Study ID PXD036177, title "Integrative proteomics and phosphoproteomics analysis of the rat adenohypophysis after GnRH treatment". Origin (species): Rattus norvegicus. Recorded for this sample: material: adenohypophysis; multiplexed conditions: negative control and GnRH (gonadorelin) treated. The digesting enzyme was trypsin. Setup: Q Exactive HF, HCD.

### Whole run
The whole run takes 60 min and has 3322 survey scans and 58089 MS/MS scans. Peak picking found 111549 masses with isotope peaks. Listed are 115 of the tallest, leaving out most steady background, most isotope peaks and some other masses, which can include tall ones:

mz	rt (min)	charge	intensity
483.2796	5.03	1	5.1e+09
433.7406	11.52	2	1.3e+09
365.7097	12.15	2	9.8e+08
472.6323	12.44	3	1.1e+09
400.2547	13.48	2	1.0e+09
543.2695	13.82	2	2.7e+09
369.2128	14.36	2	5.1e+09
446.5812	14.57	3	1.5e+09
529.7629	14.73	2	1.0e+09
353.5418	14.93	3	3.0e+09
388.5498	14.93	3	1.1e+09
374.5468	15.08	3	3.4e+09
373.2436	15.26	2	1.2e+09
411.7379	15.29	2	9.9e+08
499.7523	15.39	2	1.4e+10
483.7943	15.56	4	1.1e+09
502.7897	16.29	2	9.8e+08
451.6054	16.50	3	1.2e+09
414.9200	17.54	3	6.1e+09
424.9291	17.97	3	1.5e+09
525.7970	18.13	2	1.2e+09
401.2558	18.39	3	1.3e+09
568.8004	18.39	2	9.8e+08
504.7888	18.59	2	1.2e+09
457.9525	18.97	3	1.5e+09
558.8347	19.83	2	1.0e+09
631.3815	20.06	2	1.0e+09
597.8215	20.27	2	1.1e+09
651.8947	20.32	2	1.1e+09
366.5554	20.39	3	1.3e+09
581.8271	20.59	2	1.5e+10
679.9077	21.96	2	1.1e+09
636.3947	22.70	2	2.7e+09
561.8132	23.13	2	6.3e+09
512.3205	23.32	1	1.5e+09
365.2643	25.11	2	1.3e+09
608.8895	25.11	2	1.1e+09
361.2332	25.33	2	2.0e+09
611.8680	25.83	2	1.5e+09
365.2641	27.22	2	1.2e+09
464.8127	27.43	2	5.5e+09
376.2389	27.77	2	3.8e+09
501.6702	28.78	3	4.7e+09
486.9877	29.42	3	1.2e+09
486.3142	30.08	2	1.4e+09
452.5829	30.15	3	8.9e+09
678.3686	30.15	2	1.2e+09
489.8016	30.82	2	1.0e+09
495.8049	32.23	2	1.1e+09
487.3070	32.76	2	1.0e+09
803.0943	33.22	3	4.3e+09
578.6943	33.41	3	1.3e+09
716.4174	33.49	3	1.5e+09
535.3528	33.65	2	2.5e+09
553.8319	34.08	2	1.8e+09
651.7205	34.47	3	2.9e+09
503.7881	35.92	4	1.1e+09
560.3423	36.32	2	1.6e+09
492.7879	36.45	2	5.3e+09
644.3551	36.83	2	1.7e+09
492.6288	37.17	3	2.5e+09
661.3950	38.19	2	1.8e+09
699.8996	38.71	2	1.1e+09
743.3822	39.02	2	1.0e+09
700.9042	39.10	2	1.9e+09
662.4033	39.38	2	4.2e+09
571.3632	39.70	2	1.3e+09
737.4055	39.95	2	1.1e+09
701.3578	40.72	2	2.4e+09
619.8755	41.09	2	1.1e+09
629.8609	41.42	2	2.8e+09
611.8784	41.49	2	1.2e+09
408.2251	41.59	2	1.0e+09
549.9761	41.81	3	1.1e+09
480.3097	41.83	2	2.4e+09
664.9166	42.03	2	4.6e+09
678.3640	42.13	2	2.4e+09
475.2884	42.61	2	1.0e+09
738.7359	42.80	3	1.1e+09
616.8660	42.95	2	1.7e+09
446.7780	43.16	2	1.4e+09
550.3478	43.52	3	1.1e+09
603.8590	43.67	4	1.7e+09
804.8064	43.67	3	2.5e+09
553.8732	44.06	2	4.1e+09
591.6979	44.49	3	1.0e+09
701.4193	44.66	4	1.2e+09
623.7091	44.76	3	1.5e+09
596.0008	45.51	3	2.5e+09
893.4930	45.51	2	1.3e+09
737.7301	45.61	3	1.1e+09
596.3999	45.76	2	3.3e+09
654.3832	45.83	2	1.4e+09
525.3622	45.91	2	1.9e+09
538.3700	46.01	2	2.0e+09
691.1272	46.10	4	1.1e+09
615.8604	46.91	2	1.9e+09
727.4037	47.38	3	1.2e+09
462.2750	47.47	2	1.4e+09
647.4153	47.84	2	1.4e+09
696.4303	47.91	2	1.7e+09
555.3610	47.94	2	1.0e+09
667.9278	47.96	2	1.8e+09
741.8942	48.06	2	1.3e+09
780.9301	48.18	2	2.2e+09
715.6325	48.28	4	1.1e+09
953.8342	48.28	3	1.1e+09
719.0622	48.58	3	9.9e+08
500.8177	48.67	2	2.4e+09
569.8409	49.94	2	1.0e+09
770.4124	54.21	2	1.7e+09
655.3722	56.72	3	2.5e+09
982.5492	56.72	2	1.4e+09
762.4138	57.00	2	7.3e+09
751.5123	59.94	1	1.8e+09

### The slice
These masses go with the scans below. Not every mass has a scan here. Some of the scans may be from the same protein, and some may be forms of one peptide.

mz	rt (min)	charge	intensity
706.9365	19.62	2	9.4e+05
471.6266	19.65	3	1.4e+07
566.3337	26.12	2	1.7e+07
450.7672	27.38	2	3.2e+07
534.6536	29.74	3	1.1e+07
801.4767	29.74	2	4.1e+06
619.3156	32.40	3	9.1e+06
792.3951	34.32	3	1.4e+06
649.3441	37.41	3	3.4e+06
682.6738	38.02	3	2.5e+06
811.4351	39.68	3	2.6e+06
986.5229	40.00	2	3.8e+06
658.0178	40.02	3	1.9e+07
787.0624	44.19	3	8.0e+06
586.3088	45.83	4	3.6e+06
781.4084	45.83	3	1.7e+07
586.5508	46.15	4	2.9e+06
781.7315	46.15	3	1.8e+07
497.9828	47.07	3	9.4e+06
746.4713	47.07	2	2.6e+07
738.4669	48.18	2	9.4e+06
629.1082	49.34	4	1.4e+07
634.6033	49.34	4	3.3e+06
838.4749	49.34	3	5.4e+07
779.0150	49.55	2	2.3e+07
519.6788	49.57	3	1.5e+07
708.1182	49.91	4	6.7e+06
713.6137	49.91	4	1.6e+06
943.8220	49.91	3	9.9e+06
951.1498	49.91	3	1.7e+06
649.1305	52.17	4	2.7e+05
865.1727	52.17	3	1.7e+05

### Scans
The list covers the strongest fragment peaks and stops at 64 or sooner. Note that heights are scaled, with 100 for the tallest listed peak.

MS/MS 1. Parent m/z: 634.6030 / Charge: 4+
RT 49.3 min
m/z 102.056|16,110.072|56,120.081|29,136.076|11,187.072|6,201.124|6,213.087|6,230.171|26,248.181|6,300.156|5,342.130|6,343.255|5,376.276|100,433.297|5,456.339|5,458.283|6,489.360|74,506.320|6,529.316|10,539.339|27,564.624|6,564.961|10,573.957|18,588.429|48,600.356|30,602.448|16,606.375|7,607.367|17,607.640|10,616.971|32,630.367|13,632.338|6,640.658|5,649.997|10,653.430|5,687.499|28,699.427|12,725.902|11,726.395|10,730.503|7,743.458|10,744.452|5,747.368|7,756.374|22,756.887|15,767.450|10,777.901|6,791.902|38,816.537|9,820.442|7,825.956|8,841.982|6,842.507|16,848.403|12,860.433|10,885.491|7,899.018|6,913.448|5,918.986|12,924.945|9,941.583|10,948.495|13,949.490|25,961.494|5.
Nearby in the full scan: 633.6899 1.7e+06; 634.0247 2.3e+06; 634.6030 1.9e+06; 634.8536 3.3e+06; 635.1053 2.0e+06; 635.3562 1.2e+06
Fragment annotation:
376.276  y(1)
489.360  y(2)
588.429  y(3)
687.499  y(4)
816.537  y(5)
725.902  y(10)^2
825.956  y(12)^2
918.986  y(14)^2
458.283  b(2)
529.316  b(3)
600.356  b(4)
699.427  b(5)
885.491  b(7)
860.433  b(14)^2
924.945  b(15)^2
187.072  int(GE)
201.124  int(SL)
102.056  immonium E
110.072  immonium H
120.081  immonium F
230.171  tag ion
Possible sequences:
1. [TMT6plex]-VEAAVGESLFQEAHEVVLK[TMT6plex] and a sodium ion in place of a proton (+21.982 Da), position not fixed by the fragments, probability 90%
Protein: glutathione transferase (Gstt3, A0A8I6GKZ0)

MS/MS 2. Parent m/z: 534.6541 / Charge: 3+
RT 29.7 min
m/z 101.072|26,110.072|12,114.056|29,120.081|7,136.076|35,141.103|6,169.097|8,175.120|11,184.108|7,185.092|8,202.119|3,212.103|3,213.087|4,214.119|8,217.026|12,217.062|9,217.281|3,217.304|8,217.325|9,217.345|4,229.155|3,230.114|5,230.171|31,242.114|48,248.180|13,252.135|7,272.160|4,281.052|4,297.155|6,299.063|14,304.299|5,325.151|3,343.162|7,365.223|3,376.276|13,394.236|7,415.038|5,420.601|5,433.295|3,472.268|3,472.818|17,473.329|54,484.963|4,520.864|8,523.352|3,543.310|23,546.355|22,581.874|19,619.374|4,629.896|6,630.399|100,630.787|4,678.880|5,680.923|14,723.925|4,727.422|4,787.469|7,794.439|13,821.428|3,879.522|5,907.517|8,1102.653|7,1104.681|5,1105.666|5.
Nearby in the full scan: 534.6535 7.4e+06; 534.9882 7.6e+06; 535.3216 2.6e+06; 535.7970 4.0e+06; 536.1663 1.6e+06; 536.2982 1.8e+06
Fragment annotation:
376.276  y(1)
473.329  y(2)
472.818  y(4)^2
546.355  y(5)^2
581.874  y(6)^2
630.399  y(7)^2
420.601  y(7)^3
680.923  y(8)^2
114.056  b(1)
242.114  b(2)
343.162  b(3)
325.151  b(3)-18
214.119  a(2)
141.103  int(PA-28)
169.097  int(PA)
202.119  int(QT-28)
212.103  int(QT-18)
230.114  int(QT)
619.374  int(FNK[TMT6plex])
787.469  int(PAFNK[TMT6plex])
101.072  immonium Q
120.081  immonium F
230.171  tag ion
Possible sequences:
1. [Acetyl]-AQTPAFNK[TMT6plex]PK[TMT6plex], probability 99%
Protein: Adenosine deaminase (Ada, Q920P6)

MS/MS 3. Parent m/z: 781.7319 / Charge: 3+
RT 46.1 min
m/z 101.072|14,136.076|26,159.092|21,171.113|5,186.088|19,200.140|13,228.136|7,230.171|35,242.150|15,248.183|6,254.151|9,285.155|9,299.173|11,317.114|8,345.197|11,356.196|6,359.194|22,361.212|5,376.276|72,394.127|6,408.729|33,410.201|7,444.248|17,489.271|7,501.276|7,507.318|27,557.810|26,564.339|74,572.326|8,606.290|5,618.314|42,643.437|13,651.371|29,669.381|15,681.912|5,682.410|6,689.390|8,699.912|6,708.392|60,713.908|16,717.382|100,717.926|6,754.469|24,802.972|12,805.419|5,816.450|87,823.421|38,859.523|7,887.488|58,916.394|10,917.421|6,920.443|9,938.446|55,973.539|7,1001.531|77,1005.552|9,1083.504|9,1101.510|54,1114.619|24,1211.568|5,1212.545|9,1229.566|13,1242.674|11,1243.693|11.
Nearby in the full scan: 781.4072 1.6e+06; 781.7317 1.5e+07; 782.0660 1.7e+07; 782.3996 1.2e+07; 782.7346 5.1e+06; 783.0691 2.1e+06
Fragment annotation:
376.276  y(1)
507.318  y(2)
564.339  y(3)
651.371  y(4)
708.392  y(5)
823.421  y(6)
938.446  y(7)
1101.510  y(8)
1229.566  y(9)
361.212  b(1)
489.271  b(2)
618.314  b(3)
717.382  b(4)
816.450  b(5)
887.488  b(6)
1001.531  b(7)
1114.619  b(8)
1242.674  b(9)
920.443  y(7)-18
1083.504  y(8)-18
1211.568  y(9)-18
1212.545  y(9)-17
689.390  a(4)
973.539  a(7)
171.113  int(VA)
186.088  int(AN)
200.140  int(NL-28)
228.136  int(NL)
242.150  int(LQ)
285.155  int(VAN)
299.173  int(ANL)
356.196  int(NLQ)
394.127  int(YDD)
101.072  immonium Q
136.076  immonium Y
230.171  tag ion
Possible sequences:
1. [TMT6plex]-MQEVVANLQYDDGSGMK[TMT6plex], probability 99%
Protein: DNA damage-binding protein 1 (Ddb1, Q9ESW0)

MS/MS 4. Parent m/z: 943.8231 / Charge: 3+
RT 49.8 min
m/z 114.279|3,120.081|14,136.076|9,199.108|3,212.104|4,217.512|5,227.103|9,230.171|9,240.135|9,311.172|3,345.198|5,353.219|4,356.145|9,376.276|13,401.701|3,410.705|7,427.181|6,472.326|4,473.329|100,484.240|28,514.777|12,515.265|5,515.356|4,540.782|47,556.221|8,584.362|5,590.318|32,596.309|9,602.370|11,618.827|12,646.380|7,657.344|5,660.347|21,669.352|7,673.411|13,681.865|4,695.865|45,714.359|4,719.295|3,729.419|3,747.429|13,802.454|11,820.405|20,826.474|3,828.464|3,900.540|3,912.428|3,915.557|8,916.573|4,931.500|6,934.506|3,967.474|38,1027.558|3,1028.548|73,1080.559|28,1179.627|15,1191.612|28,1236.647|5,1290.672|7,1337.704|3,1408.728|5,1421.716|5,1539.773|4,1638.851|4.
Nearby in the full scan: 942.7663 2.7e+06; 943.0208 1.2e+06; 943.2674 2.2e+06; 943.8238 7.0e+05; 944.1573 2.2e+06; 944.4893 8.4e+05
Fragment annotation:
376.276  y(1)
473.329  y(2)
602.370  y(3)
673.411  y(4)
802.454  y(5)
931.500  y(6)
1028.548  y(7)
514.777  y(7)^2
1191.612  y(8)
596.309  y(8)^2
1290.672  y(9)
1421.716  y(10)
345.198  b(1)
657.344  b(4)
820.405  b(5)
967.474  b(6)
1080.559  b(7)
1179.627  b(8)
1236.647  b(9)
1337.704  b(10)
1408.728  b(11)
1539.773  b(12)
1638.851  b(13)
584.362  y(3)-18
199.108  int(PE-28)
212.104  int(PN)
227.103  int(PE)
356.145  int(PEE)
427.181  int(PEEA)
120.081  immonium F
136.076  immonium Y
230.171  tag ion
Possible sequences:
1. [TMT6plex]-DPNTYFIVGTAMVYPEEAEPK[TMT6plex], probability 99%
Protein: DNA damage-binding protein 1 (Ddb1, Q9ESW0)

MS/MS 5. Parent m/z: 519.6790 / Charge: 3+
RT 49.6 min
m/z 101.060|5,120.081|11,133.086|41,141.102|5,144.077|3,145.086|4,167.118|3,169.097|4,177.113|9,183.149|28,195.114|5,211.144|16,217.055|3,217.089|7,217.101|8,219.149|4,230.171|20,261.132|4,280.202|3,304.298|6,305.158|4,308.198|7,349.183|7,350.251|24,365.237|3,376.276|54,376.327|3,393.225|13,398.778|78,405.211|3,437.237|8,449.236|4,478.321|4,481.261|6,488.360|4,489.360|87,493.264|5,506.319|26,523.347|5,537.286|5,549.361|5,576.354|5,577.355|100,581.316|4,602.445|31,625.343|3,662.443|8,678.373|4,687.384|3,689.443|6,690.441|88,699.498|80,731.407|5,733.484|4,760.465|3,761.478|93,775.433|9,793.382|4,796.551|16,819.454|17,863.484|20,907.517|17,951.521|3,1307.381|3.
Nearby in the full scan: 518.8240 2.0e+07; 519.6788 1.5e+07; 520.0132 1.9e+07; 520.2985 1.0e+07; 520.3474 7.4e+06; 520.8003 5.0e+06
Fragment annotation:
376.276  y(1)
489.360  y(2)
602.445  y(3)
699.498  y(4)
350.251  y(4)^2
796.551  y(5)
398.778  y(5)^2
506.319  b(2)
577.355  b(3)
690.441  b(4)
761.478  b(5)
365.237  a(1)
478.321  a(2)
549.361  a(3)
662.443  a(4)
733.484  a(5)
141.102  int(AP-28)
167.118  int(PP-28)
169.097  int(AP)
183.149  int(PI-28)
195.114  int(PP)
211.144  int(PI)
308.198  int(PPI)
230.171  tag ion
Possible sequences:
1. [TMT6plex]-YLAIAPPIIK[TMT6plex], probability 99%
Protein: DNA damage-binding protein 1 (Ddb1, Q9ESW0)

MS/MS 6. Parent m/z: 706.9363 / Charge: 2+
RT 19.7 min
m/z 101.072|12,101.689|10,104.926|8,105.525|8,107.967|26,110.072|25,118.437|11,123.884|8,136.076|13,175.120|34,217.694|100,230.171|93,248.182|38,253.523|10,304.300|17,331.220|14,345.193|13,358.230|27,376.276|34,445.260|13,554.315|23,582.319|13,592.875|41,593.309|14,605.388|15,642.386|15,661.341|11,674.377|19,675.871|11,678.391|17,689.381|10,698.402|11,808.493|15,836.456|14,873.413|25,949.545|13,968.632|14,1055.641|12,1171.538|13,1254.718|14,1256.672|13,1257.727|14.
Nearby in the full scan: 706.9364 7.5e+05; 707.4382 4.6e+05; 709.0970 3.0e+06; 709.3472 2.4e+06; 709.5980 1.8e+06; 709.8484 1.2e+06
Fragment annotation:
376.276  y(1)
605.388  y(3)
1055.641  y(7)
358.230  b(1)
445.260  b(2)
582.319  b(3)
808.493  b(5)
554.315  a(3)
101.072  immonium Q
110.072  immonium H
230.171  tag ion
Possible sequences:
1. [TMT6plex]-QSHLLTQK[TMT6plex], probability 95%
Protein: 5-formyltetrahydrofolate cyclo-ligase (Mthfs, A0ABK0LXC0)

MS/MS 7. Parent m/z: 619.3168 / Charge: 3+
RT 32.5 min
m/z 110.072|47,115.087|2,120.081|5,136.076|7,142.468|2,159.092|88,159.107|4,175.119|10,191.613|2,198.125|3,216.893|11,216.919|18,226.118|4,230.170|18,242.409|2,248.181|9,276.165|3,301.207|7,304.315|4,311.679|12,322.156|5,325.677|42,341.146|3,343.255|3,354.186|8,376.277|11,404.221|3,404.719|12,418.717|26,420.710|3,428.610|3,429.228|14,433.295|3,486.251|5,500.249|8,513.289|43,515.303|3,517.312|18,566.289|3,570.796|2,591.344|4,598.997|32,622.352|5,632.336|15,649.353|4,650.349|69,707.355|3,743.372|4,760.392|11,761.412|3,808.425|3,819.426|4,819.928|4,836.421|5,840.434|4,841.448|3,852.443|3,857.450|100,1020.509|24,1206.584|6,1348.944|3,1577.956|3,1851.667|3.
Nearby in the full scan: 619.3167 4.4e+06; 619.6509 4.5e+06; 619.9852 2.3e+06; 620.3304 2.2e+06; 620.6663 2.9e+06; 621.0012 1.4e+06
Fragment annotation:
175.119  y(1)
276.165  y(2)
404.221  y(3)
517.312  y(4)
632.336  y(5)
760.392  y(6)
857.450  y(7)
429.228  y(7)^2
1020.509  y(8)
1206.584  y(9)
301.207  b(1)
513.289  b(3)
650.349  b(4)
325.677  b(4)^2
836.421  b(5)
418.717  b(5)^2
500.249  b(6)^2
743.372  y(6)-17
840.434  y(7)-17
420.710  y(7)-17^2
622.352  a(4)
198.125  int(PQ-28)
226.118  int(PQ)
341.146  int(PQD)
110.072  immonium H
136.076  immonium Y
159.092  immonium W
230.170  tag ion
Possible sequences:
1. [TMT6plex]-APDHWYPQDLQTR, probability 99%
Protein: glutathione transferase (Gstt3, A0A8I6GKZ0)

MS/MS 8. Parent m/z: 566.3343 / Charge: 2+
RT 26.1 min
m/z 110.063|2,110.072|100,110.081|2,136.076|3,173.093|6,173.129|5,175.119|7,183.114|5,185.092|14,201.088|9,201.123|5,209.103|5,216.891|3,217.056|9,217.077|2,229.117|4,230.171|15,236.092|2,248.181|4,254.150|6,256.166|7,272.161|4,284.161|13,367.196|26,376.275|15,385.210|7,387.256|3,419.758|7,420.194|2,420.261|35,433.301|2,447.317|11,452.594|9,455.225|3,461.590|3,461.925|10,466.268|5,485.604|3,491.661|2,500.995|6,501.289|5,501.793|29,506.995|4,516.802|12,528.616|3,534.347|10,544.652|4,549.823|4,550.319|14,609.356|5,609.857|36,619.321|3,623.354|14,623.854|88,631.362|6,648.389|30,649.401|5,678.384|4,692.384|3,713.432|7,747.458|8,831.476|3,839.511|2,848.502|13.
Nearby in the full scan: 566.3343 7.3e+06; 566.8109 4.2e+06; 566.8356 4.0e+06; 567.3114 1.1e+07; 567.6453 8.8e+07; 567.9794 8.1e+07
Fragment annotation:
376.275  y(1)
447.317  y(2)
534.347  y(3)
648.389  y(4)
747.458  y(5)
848.502  y(6)
185.092  b(2)
284.161  b(3)
385.210  b(4)
631.362  y(4)-17
831.476  y(6)-17
367.196  b(4)-18
466.268  b(5)-18
256.166  a(3)
254.150  int(AVT-18)
272.161  int(AVT)
230.171  tag ion
Possible sequences:
1. [Acetyl]-AAVTVNSAK[TMT6plex], probability 99%
Protein: 5-formyltetrahydrofolate cyclo-ligase (Mthfs, A0ABK0LXC0)

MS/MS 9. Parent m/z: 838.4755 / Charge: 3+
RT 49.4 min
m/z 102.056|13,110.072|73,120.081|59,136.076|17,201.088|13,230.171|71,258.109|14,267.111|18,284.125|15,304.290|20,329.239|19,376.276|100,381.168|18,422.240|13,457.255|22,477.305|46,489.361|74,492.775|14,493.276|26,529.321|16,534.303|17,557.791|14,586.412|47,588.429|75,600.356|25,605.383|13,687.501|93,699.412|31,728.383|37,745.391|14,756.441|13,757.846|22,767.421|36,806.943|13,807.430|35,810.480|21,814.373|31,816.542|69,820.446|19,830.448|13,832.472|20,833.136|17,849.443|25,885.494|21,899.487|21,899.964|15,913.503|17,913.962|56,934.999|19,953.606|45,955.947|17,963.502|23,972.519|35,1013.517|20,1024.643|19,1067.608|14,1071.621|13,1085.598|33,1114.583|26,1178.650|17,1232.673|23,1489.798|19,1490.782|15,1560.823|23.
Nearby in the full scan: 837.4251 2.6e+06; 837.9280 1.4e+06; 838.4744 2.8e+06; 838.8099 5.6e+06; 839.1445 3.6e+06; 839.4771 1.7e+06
Relative to scan 1, the neutral mass is about 21.98 Da lighter. Shared peaks include scan 1's b(4), b(5), b(7), y(1), y(2), y(3), y(4) and y(5). Shifted by that mass, divided by the ion's charge: that scan's b(14)^2 to 849.443, b(15)^2 to 913.962.
Fragment annotation:
376.276  y(1)
489.361  y(2)
588.429  y(3)
687.501  y(4)
816.542  y(5)
953.606  y(6)
477.305  y(6)^2
1024.643  y(7)
329.239  b(1)
529.321  b(3)
600.356  b(4)
699.412  b(5)
756.441  b(6)
885.494  b(7)
972.519  b(8)
1085.598  b(9)
1232.673  b(10)
1489.798  b(12)
1560.823  b(13)
849.443  b(14)^2
913.962  b(15)^2
963.502  b(16)^2
899.487  y(14)-17^2
1067.608  b(9)-18
832.472  p-18^3
201.088  int(EA)
258.109  int(QE)
267.111  int(HE)
102.056  immonium E
110.072  immonium H
120.081  immonium F
230.171  tag ion
Possible sequences:
1. [TMT6plex]-VEAAVGESLFQEAHEVVLK[TMT6plex], probability 99%
Protein: glutathione transferase (Gstt3, A0A8I6GKZ0)

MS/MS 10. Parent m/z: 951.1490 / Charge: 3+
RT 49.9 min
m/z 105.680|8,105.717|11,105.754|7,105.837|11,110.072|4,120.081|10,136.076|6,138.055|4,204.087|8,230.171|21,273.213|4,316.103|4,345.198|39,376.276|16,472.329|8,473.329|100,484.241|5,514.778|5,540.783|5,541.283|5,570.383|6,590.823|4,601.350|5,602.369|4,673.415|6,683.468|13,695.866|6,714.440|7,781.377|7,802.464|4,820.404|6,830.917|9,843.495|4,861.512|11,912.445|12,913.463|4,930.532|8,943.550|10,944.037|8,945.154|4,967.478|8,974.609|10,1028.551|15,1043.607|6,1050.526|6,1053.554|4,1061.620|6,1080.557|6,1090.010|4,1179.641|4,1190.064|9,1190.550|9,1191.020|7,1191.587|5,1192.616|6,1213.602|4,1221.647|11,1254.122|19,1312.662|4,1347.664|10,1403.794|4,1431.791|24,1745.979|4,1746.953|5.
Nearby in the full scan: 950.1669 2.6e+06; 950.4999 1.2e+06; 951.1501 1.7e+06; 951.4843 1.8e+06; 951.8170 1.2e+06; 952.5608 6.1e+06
Against scan 4, this peptide measures about 21.98 Da heavier. The peaks in common include that scan's b(6), b(7), b(8), y(1), y(2), y(3), y(4) and y(5). Moved by the same mass: scan 4's y(7) to 1050.526, y(8) to 1213.602, y(9) to 1312.662.
Fragment annotation:
376.276  y(1)
473.329  y(2)
602.369  y(3)
673.415  y(4)
802.464  y(5)
1050.526  y(7)
1213.602  y(8)
1312.662  y(9)
1254.122  y(20)^2
345.198  b(1)
820.404  b(5)
967.478  b(6)
1080.557  b(7)
1179.641  b(8)
945.154  p-18^3
120.081  immonium F
136.076  immonium Y
230.171  tag ion
Possible sequences:
1. [TMT6plex]-DPNTYFIVGTAMVYPEEAEPK[TMT6plex], carrying a sodium ion in place of a proton (+21.982 Da) at an undetermined site, probability 90%
Protein: DNA damage-binding protein 1 (Ddb1, Q9ESW0)

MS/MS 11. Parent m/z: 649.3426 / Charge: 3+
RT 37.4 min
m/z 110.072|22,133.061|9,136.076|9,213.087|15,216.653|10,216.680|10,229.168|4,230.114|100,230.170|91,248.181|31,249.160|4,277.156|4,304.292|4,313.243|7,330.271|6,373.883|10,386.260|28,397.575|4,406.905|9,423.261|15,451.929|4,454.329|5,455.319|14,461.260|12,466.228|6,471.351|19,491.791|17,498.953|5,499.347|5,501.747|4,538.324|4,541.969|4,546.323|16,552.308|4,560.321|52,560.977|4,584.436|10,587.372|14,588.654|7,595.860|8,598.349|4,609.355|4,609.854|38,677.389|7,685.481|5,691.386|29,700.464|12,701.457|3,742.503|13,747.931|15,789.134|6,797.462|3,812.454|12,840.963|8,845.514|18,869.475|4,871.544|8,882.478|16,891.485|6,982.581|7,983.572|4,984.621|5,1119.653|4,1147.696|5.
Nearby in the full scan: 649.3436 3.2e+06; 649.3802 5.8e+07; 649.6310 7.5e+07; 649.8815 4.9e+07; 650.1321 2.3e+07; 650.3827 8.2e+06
Fragment annotation:
797.462  y(7)
552.308  b(3)
466.228  b(6)^2
501.747  b(7)^2
110.072  immonium H
136.076  immonium Y
230.170  tag ion
Possible sequences:
1. [TMT6plex]-GQHYTDAFAQVNPLR, probability 90%
Protein: glutathione transferase (Gstt3, A0A8I6GKZ0)

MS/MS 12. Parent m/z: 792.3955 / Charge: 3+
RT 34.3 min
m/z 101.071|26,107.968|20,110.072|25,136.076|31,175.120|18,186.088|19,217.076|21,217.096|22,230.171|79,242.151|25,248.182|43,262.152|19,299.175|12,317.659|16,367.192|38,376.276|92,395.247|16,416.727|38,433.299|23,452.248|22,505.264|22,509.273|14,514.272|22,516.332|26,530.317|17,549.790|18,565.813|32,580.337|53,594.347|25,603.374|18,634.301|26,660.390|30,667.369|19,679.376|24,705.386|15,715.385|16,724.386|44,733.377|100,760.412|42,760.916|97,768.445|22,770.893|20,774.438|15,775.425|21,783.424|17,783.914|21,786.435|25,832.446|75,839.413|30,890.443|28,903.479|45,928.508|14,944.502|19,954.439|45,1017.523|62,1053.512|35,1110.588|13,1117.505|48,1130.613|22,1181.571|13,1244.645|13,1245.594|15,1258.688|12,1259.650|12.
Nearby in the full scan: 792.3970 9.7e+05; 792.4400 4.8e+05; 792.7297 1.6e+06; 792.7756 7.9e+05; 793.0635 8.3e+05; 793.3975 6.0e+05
Fragment annotation:
376.276  y(1)
580.337  y(3)
667.369  y(4)
724.386  y(5)
839.413  y(6)
954.439  y(7)
1117.505  y(8)
505.264  b(2)
634.301  b(3)
733.377  b(4)
832.446  b(5)
903.479  b(6)
1017.523  b(7)
1130.613  b(8)
516.332  y(3)-64
660.390  y(5)-64
890.443  y(7)-64
1053.512  y(8)-64
1181.571  y(9)-64
768.445  b(5)-64
705.386  a(4)
299.175  int(ANL)
101.071  immonium Q
136.076  immonium Y
230.171  tag ion
Possible sequences:
1. [TMT6plex]-M[Oxidation]QEVVANLQYDDGSGM[Oxidation]K[TMT6plex], probability 99%
Protein: DNA damage-binding protein 1 (Ddb1, Q9ESW0)

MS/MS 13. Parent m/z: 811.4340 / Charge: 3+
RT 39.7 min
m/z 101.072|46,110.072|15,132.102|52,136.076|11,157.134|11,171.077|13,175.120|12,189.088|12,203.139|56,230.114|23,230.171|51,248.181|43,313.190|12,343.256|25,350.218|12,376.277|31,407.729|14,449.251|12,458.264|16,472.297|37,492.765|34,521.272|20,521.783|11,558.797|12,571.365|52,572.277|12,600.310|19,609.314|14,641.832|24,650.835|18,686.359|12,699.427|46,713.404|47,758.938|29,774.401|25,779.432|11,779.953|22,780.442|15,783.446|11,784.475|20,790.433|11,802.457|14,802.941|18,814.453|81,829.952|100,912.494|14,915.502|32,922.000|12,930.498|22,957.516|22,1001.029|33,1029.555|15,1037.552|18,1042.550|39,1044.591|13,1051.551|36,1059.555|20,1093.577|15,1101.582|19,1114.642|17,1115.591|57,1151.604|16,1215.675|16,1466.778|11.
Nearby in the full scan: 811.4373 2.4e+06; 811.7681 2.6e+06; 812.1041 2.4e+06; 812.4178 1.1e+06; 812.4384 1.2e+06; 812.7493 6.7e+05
Fragment annotation:
132.102  y(1)
203.139  y(2)
774.401  y(8)
930.498  y(9)
1215.675  y(12)
343.256  b(1)
472.297  b(2)
571.365  b(3)
699.427  b(4)
814.453  b(5)
915.502  b(6)
1059.555  b(8)
829.952  b(14)^2
922.000  b(16)^2
957.516  b(17)^2
1001.029  b(18)^2
1051.551  b(19)^2
1115.591  b(20)^2
313.190  y(3)-18
912.494  y(9)-18
1042.550  b(19)-18^2
171.077  int(TS-18)
189.088  int(TS)
230.114  int(TQ)
101.072  immonium Q
230.171  tag ion
Possible sequences:
1. [TMT6plex]-IEVQDTSGGTTALRPSASTQAL, probability 99%
Protein: DNA damage-binding protein 1 (Ddb1, Q9ESW0)

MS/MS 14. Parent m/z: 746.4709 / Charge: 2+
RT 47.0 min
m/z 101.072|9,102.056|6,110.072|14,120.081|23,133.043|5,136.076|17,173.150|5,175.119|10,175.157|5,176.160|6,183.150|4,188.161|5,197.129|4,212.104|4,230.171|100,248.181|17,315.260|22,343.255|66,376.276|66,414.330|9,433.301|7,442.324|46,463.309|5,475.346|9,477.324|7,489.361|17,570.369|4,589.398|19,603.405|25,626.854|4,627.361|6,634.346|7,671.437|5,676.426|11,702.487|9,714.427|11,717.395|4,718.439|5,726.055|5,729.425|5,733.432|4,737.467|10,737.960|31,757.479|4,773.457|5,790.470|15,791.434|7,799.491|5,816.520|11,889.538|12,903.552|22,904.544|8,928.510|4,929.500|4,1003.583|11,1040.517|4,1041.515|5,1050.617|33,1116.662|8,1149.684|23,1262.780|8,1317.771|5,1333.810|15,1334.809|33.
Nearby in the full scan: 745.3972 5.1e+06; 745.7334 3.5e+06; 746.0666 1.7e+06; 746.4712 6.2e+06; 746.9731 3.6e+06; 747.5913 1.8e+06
Fragment annotation:
376.276  y(1)
489.361  y(2)
603.405  y(3)
816.520  y(5)
903.552  y(6)
1050.617  y(7)
1149.684  y(8)
343.255  b(1)
442.324  b(2)
589.398  b(3)
676.426  b(4)
790.470  b(5)
889.538  b(6)
1003.583  b(7)
1116.662  b(8)
799.491  y(5)-17
315.260  a(1)
414.330  a(2)
737.467  p-18^2
737.960  p-17^2
120.081  immonium F
230.171  tag ion
Possible sequences:
1. [TMT6plex]-LVFSNVNLK[TMT6plex], probability 99%
Protein: DNA damage-binding protein 1 (Ddb1, Q9ESW0)

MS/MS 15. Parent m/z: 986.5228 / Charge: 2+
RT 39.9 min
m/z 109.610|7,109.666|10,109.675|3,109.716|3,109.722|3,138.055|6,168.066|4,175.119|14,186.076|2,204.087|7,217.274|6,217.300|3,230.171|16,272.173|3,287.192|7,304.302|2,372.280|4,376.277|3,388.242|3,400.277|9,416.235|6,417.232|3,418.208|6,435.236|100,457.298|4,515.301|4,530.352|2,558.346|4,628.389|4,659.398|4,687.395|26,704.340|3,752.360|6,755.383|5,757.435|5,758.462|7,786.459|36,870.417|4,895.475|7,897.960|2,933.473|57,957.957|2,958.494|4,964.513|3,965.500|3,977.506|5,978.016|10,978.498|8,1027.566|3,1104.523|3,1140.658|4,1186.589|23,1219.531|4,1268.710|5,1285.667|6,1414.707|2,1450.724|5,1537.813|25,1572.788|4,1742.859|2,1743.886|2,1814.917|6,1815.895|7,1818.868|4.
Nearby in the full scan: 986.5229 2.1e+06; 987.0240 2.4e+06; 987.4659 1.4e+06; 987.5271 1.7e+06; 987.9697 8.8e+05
Fragment annotation:
175.119  y(1)
435.236  y(3)
704.340  y(6)
1186.589  y(11)
1285.667  y(12)
1414.707  y(13)
1572.788  y(15)
287.192  b(1)
400.277  b(2)
457.298  b(3)
558.346  b(4)
687.395  b(5)
786.459  b(6)
1027.566  b(9)
1140.658  b(10)
1268.710  b(11)
1537.813  b(14)
418.208  y(3)-17
372.280  a(2)
530.352  a(4)
659.398  a(5)
758.462  a(6)
978.016  p-17^2
230.171  tag ion
Possible sequences:
1. [TMT6plex]-GLGTEVPGSLQGPDPYR, probability 99%
Protein: Transmembrane protein 205 (Tmem205, A6JNV8)

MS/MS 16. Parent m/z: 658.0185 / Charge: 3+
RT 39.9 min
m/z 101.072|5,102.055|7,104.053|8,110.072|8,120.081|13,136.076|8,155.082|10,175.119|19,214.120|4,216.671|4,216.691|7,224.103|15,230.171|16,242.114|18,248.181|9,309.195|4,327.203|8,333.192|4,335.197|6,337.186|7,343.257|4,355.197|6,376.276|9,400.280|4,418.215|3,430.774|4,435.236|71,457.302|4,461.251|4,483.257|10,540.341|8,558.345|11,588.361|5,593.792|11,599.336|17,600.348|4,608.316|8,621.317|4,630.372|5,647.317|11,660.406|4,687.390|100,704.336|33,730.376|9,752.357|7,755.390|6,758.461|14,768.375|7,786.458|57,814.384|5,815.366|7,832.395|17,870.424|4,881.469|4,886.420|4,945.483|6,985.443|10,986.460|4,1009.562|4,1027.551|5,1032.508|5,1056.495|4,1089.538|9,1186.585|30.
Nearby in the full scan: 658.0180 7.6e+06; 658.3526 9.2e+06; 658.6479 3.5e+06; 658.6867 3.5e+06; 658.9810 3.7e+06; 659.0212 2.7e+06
Same neutral mass as scan 15, in a different charge state and at about the same time. Shared peaks include that scan's b(4), b(5), b(6), b(9), y(1), y(3), y(6) and y(11).
Fragment annotation:
175.119  y(1)
435.236  y(3)
647.317  y(5)
704.336  y(6)
832.395  y(7)
945.483  y(8)
1032.508  y(9)
1089.538  y(10)
1186.585  y(11)
593.792  y(11)^2
400.280  b(2)
457.302  b(3)
558.345  b(4)
687.390  b(5)
786.458  b(6)
1027.551  b(9)
418.215  y(3)-17
814.384  y(7)-18
815.366  y(7)-17
540.341  b(4)-18
1009.562  b(9)-18
758.461  a(6)
155.082  int(PG)
224.103  int(PGS-18)
242.114  int(PGS)
355.197  int(PGSL)
483.257  int(PGSLQ)
101.072  immonium Q
102.055  immonium E
136.076  immonium Y
230.171  tag ion
Possible sequences:
1. [TMT6plex]-GLGTEVPGSLQGPDPYR, probability 99%
Protein: Transmembrane protein 205 (Tmem205, A6JNV8)

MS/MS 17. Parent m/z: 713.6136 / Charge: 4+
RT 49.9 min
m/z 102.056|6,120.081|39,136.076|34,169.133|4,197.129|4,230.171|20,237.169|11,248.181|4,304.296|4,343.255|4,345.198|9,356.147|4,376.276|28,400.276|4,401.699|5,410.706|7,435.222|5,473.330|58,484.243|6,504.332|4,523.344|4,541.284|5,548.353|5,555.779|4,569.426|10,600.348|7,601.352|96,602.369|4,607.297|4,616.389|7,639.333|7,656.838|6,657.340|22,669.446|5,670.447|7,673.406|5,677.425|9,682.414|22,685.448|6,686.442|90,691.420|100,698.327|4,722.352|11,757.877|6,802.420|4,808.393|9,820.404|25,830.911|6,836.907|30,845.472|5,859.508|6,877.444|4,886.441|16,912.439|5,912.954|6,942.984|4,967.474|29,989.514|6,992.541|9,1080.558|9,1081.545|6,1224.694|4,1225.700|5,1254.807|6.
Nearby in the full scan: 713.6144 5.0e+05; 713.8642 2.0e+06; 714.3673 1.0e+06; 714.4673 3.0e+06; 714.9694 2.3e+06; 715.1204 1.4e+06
Same neutral mass as scan 10, in a different charge state and at about the same time. Shared peaks include that scan's b(1), b(5), b(6), b(7), y(1), y(2), y(3) and y(4).
Fragment annotation:
376.276  y(1)
473.330  y(2)
237.169  y(2)^2
602.369  y(3)
673.406  y(4)
607.297  y(8)^2
656.838  y(9)^2
722.352  y(10)^2
757.877  y(11)^2
808.393  y(12)^2
836.907  y(13)^2
886.441  y(14)^2
942.984  y(15)^2
345.198  b(1)
657.340  b(4)
820.404  b(5)
967.474  b(6)
1080.558  b(7)
877.444  y(14)-18^2
639.333  b(4)-18
102.056  immonium E
120.081  immonium F
136.076  immonium Y
230.171  tag ion
Possible sequences:
1. [TMT6plex]-DPNTYFIVGTAMVYPEEAEPK[TMT6plex] plus a sodium ion in place of a proton (+21.982 Da), site not determined, probability 90%
Protein: DNA damage-binding protein 1 (Ddb1, Q9ESW0)

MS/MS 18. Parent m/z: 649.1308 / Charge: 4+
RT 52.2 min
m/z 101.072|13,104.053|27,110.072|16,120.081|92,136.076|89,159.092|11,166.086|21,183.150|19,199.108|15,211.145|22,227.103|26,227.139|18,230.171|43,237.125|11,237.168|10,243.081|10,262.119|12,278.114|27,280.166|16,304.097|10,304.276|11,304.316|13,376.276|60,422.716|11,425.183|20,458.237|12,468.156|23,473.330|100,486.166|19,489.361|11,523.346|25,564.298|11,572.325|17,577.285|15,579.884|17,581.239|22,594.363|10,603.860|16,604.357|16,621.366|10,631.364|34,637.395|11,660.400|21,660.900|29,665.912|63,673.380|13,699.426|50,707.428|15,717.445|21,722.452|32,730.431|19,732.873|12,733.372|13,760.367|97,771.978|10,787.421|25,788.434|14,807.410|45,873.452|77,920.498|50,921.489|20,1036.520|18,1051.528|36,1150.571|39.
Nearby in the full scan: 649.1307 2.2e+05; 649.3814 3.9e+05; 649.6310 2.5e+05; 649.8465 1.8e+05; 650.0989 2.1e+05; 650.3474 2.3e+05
Fragment annotation:
376.276  y(1)
473.330  y(2)
237.168  y(2)^2
523.346  y(5)^2
579.884  y(6)^2
637.395  y(7)^2
665.912  y(8)^2
722.452  y(9)^2
771.978  y(10)^2
807.410  b(5)
920.498  b(6)
1051.528  b(7)
104.053  immonium M
120.081  immonium F
230.171  tag ion
Possible sequences:
1. [TMT6plex]-IDFSDIMVLGDINTK[TMT6plex]PK[TMT6plex], probability 99%
Protein: Solute carrier family 12 member 2 (Slc12a2, E9PTX9)

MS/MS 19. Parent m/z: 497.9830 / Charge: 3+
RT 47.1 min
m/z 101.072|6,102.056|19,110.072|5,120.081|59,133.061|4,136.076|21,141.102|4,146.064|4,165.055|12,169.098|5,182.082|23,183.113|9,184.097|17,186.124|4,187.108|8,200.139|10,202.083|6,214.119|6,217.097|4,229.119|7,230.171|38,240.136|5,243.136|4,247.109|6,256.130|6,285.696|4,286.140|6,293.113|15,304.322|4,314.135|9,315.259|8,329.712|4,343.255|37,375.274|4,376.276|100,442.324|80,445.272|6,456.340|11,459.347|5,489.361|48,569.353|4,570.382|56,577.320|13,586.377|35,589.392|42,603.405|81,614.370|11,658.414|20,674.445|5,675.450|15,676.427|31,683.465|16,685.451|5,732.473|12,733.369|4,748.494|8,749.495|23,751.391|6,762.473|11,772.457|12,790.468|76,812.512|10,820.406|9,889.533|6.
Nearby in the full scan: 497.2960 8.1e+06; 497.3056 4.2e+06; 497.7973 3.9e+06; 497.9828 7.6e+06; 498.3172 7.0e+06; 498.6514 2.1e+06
Same neutral mass as scan 14, at another charge and at about the same time. The peaks in common include scan 14's b(2), b(3), b(4), b(5), b(6), y(1), y(2) and y(3).
Fragment annotation:
376.276  y(1)
489.361  y(2)
603.405  y(3)
343.255  b(1)
442.324  b(2)
589.392  b(3)
676.427  b(4)
790.468  b(5)
889.533  b(6)
586.377  y(3)-17
685.451  y(4)-17
658.414  b(4)-18
772.457  b(5)-18
315.259  a(1)
762.473  a(5)
186.124  int(NV-28)
202.083  int(SN)
214.119  int(NV)
120.081  immonium F
230.171  tag ion
Possible sequences:
1. [TMT6plex]-LVFSNVNLK[TMT6plex], probability 99%
Protein: DNA damage-binding protein 1 (Ddb1, Q9ESW0)

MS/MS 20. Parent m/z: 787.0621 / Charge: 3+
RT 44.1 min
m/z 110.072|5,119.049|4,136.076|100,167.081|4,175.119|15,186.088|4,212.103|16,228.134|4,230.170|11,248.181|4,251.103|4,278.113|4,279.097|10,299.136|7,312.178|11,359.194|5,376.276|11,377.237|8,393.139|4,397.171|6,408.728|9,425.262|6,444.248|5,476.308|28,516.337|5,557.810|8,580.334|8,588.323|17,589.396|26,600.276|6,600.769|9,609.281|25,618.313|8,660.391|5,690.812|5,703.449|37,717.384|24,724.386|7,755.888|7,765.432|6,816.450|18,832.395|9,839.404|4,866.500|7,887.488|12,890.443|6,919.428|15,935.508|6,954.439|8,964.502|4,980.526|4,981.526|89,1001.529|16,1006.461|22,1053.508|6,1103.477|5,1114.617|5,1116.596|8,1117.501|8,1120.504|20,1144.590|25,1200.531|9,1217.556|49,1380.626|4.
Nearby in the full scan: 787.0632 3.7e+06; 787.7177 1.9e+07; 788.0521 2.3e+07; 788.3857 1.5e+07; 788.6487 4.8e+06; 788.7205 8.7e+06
Compared with scan 12, this peptide measures about 16.00 Da lighter. The peaks in common include scan 12's y(1), y(3), y(5), y(6), y(7) and y(8). Shifted by that mass: scan 12's b(3) to 618.313, b(4) to 717.384, b(5) to 816.450, b(6) to 887.488, b(7) to 1001.529.
Fragment annotation:
376.276  y(1)
580.334  y(3)
724.386  y(5)
839.404  y(6)
954.439  y(7)
1117.501  y(8)
618.313  b(3)
717.384  b(4)
816.450  b(5)
887.488  b(6)
1001.529  b(7)
1114.617  b(8)
516.337  y(3)-64
660.391  y(5)-64
890.443  y(7)-64
1053.508  y(8)-64
136.076  immonium Y
230.170  tag ion
Possible sequences:
1. [TMT6plex]-MQEVVANLQYDDGSGM[Oxidation]K[TMT6plex], probability 99%
Protein: DNA damage-binding protein 1 (Ddb1, Q9ESW0)

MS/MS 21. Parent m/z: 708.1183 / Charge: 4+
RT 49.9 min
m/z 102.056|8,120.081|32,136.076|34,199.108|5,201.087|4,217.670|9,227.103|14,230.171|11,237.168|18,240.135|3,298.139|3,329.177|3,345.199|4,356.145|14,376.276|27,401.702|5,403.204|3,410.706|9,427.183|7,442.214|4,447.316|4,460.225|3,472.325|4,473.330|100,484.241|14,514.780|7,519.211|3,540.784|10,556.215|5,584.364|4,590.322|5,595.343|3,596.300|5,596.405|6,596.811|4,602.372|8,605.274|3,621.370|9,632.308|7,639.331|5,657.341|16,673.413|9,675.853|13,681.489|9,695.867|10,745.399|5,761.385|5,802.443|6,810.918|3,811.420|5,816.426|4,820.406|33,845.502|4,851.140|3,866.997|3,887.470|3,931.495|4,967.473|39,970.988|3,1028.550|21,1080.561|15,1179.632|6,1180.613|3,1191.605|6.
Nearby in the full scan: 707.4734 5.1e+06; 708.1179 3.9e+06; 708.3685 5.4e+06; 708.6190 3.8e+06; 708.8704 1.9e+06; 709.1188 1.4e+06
The same neutral mass as scan 4, in a different charge state and at about the same time. Shared peaks include that scan's y(2), y(3), y(4), y(5), y(6), y(7), y(7)^2 and y(8).
Fragment annotation:
376.276  y(1)
473.330  y(2)
237.168  y(2)^2
602.372  y(3)
673.413  y(4)
802.443  y(5)
931.495  y(6)
1028.550  y(7)
514.780  y(7)^2
1191.605  y(8)
345.199  b(1)
657.341  b(4)
820.406  b(5)
967.473  b(6)
1080.561  b(7)
1179.632  b(8)
584.364  y(3)-18
639.331  b(4)-18
199.108  int(PE-28)
201.087  int(EA)
227.103  int(PE)
298.139  int(AEP)
356.145  int(PEE)
403.204  int(TAMV)
427.183  int(PEEA)
519.211  int(YPEE)
102.056  immonium E
120.081  immonium F
136.076  immonium Y
230.171  tag ion
Possible sequences:
1. [TMT6plex]-DPNTYFIVGTAMVYPEEAEPK[TMT6plex], probability 99%
Protein: DNA damage-binding protein 1 (Ddb1, Q9ESW0)

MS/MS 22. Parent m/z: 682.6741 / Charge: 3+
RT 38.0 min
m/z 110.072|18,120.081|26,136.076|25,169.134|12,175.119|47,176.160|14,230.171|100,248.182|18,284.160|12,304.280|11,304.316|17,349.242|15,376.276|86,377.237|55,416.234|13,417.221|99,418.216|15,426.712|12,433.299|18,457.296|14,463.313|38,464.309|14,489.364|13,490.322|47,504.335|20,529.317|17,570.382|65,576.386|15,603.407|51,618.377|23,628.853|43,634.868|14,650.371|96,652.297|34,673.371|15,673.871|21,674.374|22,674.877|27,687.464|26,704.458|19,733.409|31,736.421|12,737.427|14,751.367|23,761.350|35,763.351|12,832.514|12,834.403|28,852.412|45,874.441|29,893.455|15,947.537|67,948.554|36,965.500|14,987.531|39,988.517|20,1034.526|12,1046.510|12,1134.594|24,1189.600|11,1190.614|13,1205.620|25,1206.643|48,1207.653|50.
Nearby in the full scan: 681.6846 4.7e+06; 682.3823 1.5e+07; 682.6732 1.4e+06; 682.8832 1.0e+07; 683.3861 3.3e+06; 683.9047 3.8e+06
Fragment annotation:
376.276  y(1)
504.335  y(2)
618.377  y(3)
733.409  y(4)
377.237  b(1)
652.297  b(3)
751.367  b(4)
852.412  b(5)
965.500  b(6)
834.403  b(5)-18
1034.526  b(7)-18
349.242  a(1)
120.081  immonium F
230.171  tag ion
Possible sequences:
1. [TMT6plex]-FC[Carbamidomethyl]DVTLSTC[Carbamidomethyl]DNQK[TMT6plex], probability 99%
Protein: TGF-beta receptor type-2 (Tgfbr2, P38438)

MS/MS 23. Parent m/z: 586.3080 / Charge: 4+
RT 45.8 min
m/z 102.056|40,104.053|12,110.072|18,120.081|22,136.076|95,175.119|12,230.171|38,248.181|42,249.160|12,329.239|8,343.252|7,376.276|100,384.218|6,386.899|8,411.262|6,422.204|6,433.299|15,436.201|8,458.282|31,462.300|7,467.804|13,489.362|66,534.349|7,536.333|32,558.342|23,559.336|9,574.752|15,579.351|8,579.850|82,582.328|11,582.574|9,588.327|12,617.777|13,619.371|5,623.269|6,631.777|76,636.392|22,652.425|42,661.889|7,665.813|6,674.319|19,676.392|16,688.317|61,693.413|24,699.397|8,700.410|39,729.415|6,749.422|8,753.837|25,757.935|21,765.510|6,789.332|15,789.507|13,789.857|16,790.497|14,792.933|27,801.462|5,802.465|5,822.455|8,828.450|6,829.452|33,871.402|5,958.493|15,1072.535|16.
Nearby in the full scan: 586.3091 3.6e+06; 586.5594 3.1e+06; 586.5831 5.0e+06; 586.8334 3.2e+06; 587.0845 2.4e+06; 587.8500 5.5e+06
Fragment annotation:
376.276  y(1)
489.362  y(2)
652.425  y(3)
765.510  y(4)
871.402  b(5)
436.201  b(5)^2
574.752  b(7)^2
631.777  b(8)^2
688.317  b(9)^2
753.837  b(10)^2
623.269  b(8)-17^2
102.056  immonium E
104.053  immonium M
110.072  immonium H
136.076  immonium Y
230.171  tag ion
Possible sequences:
1. [TMT6plex]-TEC[Carbamidomethyl]NHYNNIMALYLK[TMT6plex], probability 99%
Protein: DNA damage-binding protein 1 (Ddb1, Q9ESW0)

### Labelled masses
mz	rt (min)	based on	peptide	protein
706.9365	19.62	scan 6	[TMT6plex]-QSHLLTQK[TMT6plex]	Mthfs
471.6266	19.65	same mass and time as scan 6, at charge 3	[TMT6plex]-QSHLLTQK[TMT6plex]	Mthfs
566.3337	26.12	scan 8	[Acetyl]-AAVTVNSAK[TMT6plex]	Mthfs
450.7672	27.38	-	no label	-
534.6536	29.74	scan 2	[Acetyl]-AQTPAFNK[TMT6plex]PK[TMT6plex]	Ada
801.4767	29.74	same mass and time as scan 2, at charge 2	[Acetyl]-AQTPAFNK[TMT6plex]PK[TMT6plex]	Ada
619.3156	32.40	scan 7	[TMT6plex]-APDHWYPQDLQTR	Gstt3
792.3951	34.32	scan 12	[TMT6plex]-M[Oxidation]QEVVANLQYDDGSGM[Oxidation]K[TMT6plex]	Ddb1
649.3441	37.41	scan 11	[TMT6plex]-GQHYTDAFAQVNPLR	Gstt3
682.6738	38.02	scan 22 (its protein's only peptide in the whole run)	[TMT6plex]-FC[Carbamidomethyl]DVTLSTC[Carbamidomethyl]DNQK[TMT6plex]	Tgfbr2 (rests on one peptide)
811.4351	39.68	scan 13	[TMT6plex]-IEVQDTSGGTTALRPSASTQAL	Ddb1
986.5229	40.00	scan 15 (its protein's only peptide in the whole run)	[TMT6plex]-GLGTEVPGSLQGPDPYR	Tmem205 (rests on one peptide)
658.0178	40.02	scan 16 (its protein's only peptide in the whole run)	[TMT6plex]-GLGTEVPGSLQGPDPYR	Tmem205 (rests on one peptide)
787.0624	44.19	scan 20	[TMT6plex]-MQEVVANLQYDDGSGM[Oxidation]K[TMT6plex]	Ddb1
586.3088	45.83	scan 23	[TMT6plex]-TEC[Carbamidomethyl]NHYNNIMALYLK[TMT6plex]	Ddb1
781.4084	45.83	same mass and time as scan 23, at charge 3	[TMT6plex]-TEC[Carbamidomethyl]NHYNNIMALYLK[TMT6plex]	Ddb1
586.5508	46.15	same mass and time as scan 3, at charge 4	[TMT6plex]-MQEVVANLQYDDGSGMK[TMT6plex]	Ddb1
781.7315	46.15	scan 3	[TMT6plex]-MQEVVANLQYDDGSGMK[TMT6plex]	Ddb1
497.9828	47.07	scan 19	[TMT6plex]-LVFSNVNLK[TMT6plex]	Ddb1
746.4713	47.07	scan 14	[TMT6plex]-LVFSNVNLK[TMT6plex]	Ddb1
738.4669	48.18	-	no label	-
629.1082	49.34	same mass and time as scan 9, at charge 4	[TMT6plex]-VEAAVGESLFQEAHEVVLK[TMT6plex]	Gstt3
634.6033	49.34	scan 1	[TMT6plex]-VEAAVGESLFQEAHEVVLK[TMT6plex] plus a sodium ion in place of a proton (+21.982 Da), site not determined	Gstt3
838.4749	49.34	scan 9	[TMT6plex]-VEAAVGESLFQEAHEVVLK[TMT6plex]	Gstt3
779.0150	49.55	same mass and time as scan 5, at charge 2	[TMT6plex]-YLAIAPPIIK[TMT6plex]	Ddb1
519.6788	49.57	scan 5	[TMT6plex]-YLAIAPPIIK[TMT6plex]	Ddb1
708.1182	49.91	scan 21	[TMT6plex]-DPNTYFIVGTAMVYPEEAEPK[TMT6plex]	Ddb1
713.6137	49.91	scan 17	[TMT6plex]-DPNTYFIVGTAMVYPEEAEPK[TMT6plex] with a sodium ion in place of a proton (+21.982 Da); the site is not settled	Ddb1
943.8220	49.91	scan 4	[TMT6plex]-DPNTYFIVGTAMVYPEEAEPK[TMT6plex]	Ddb1
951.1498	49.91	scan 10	[TMT6plex]-DPNTYFIVGTAMVYPEEAEPK[TMT6plex], carrying a sodium ion in place of a proton (+21.982 Da) at an undetermined site	Ddb1
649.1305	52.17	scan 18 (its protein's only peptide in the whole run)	[TMT6plex]-IDFSDIMVLGDINTK[TMT6plex]PK[TMT6plex]	Slc12a2 (rests on one peptide)
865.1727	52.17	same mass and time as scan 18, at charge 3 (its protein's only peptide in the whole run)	[TMT6plex]-IDFSDIMVLGDINTK[TMT6plex]PK[TMT6plex]	Slc12a2 (rests on one peptide)

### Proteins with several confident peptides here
- Scans 1, 7, 9 and 11: 3 peptides of glutathione transferase (Gstt3, A0A8I6GKZ0). These scans cover residues 95-109, 137-149 and 255-273 of its 298 residues.
- Scans 3, 4, 5, 10, 12, 13, 14, 17, 19, 20, 21 and 23: 6 peptides of DNA damage-binding protein 1 (Ddb1, Q9ESW0). These scans cover residues 245-254, 666-674, 740-761, 824-844, 901-915 and 1105-1121 of its 1140 residues.
- Scans 6 and 8: 2 peptides of 5-formyltetrahydrofolate cyclo-ligase (Mthfs, A0ABK0LXC0). These scans cover residues 2-10 and 32-39 of its 271 residues.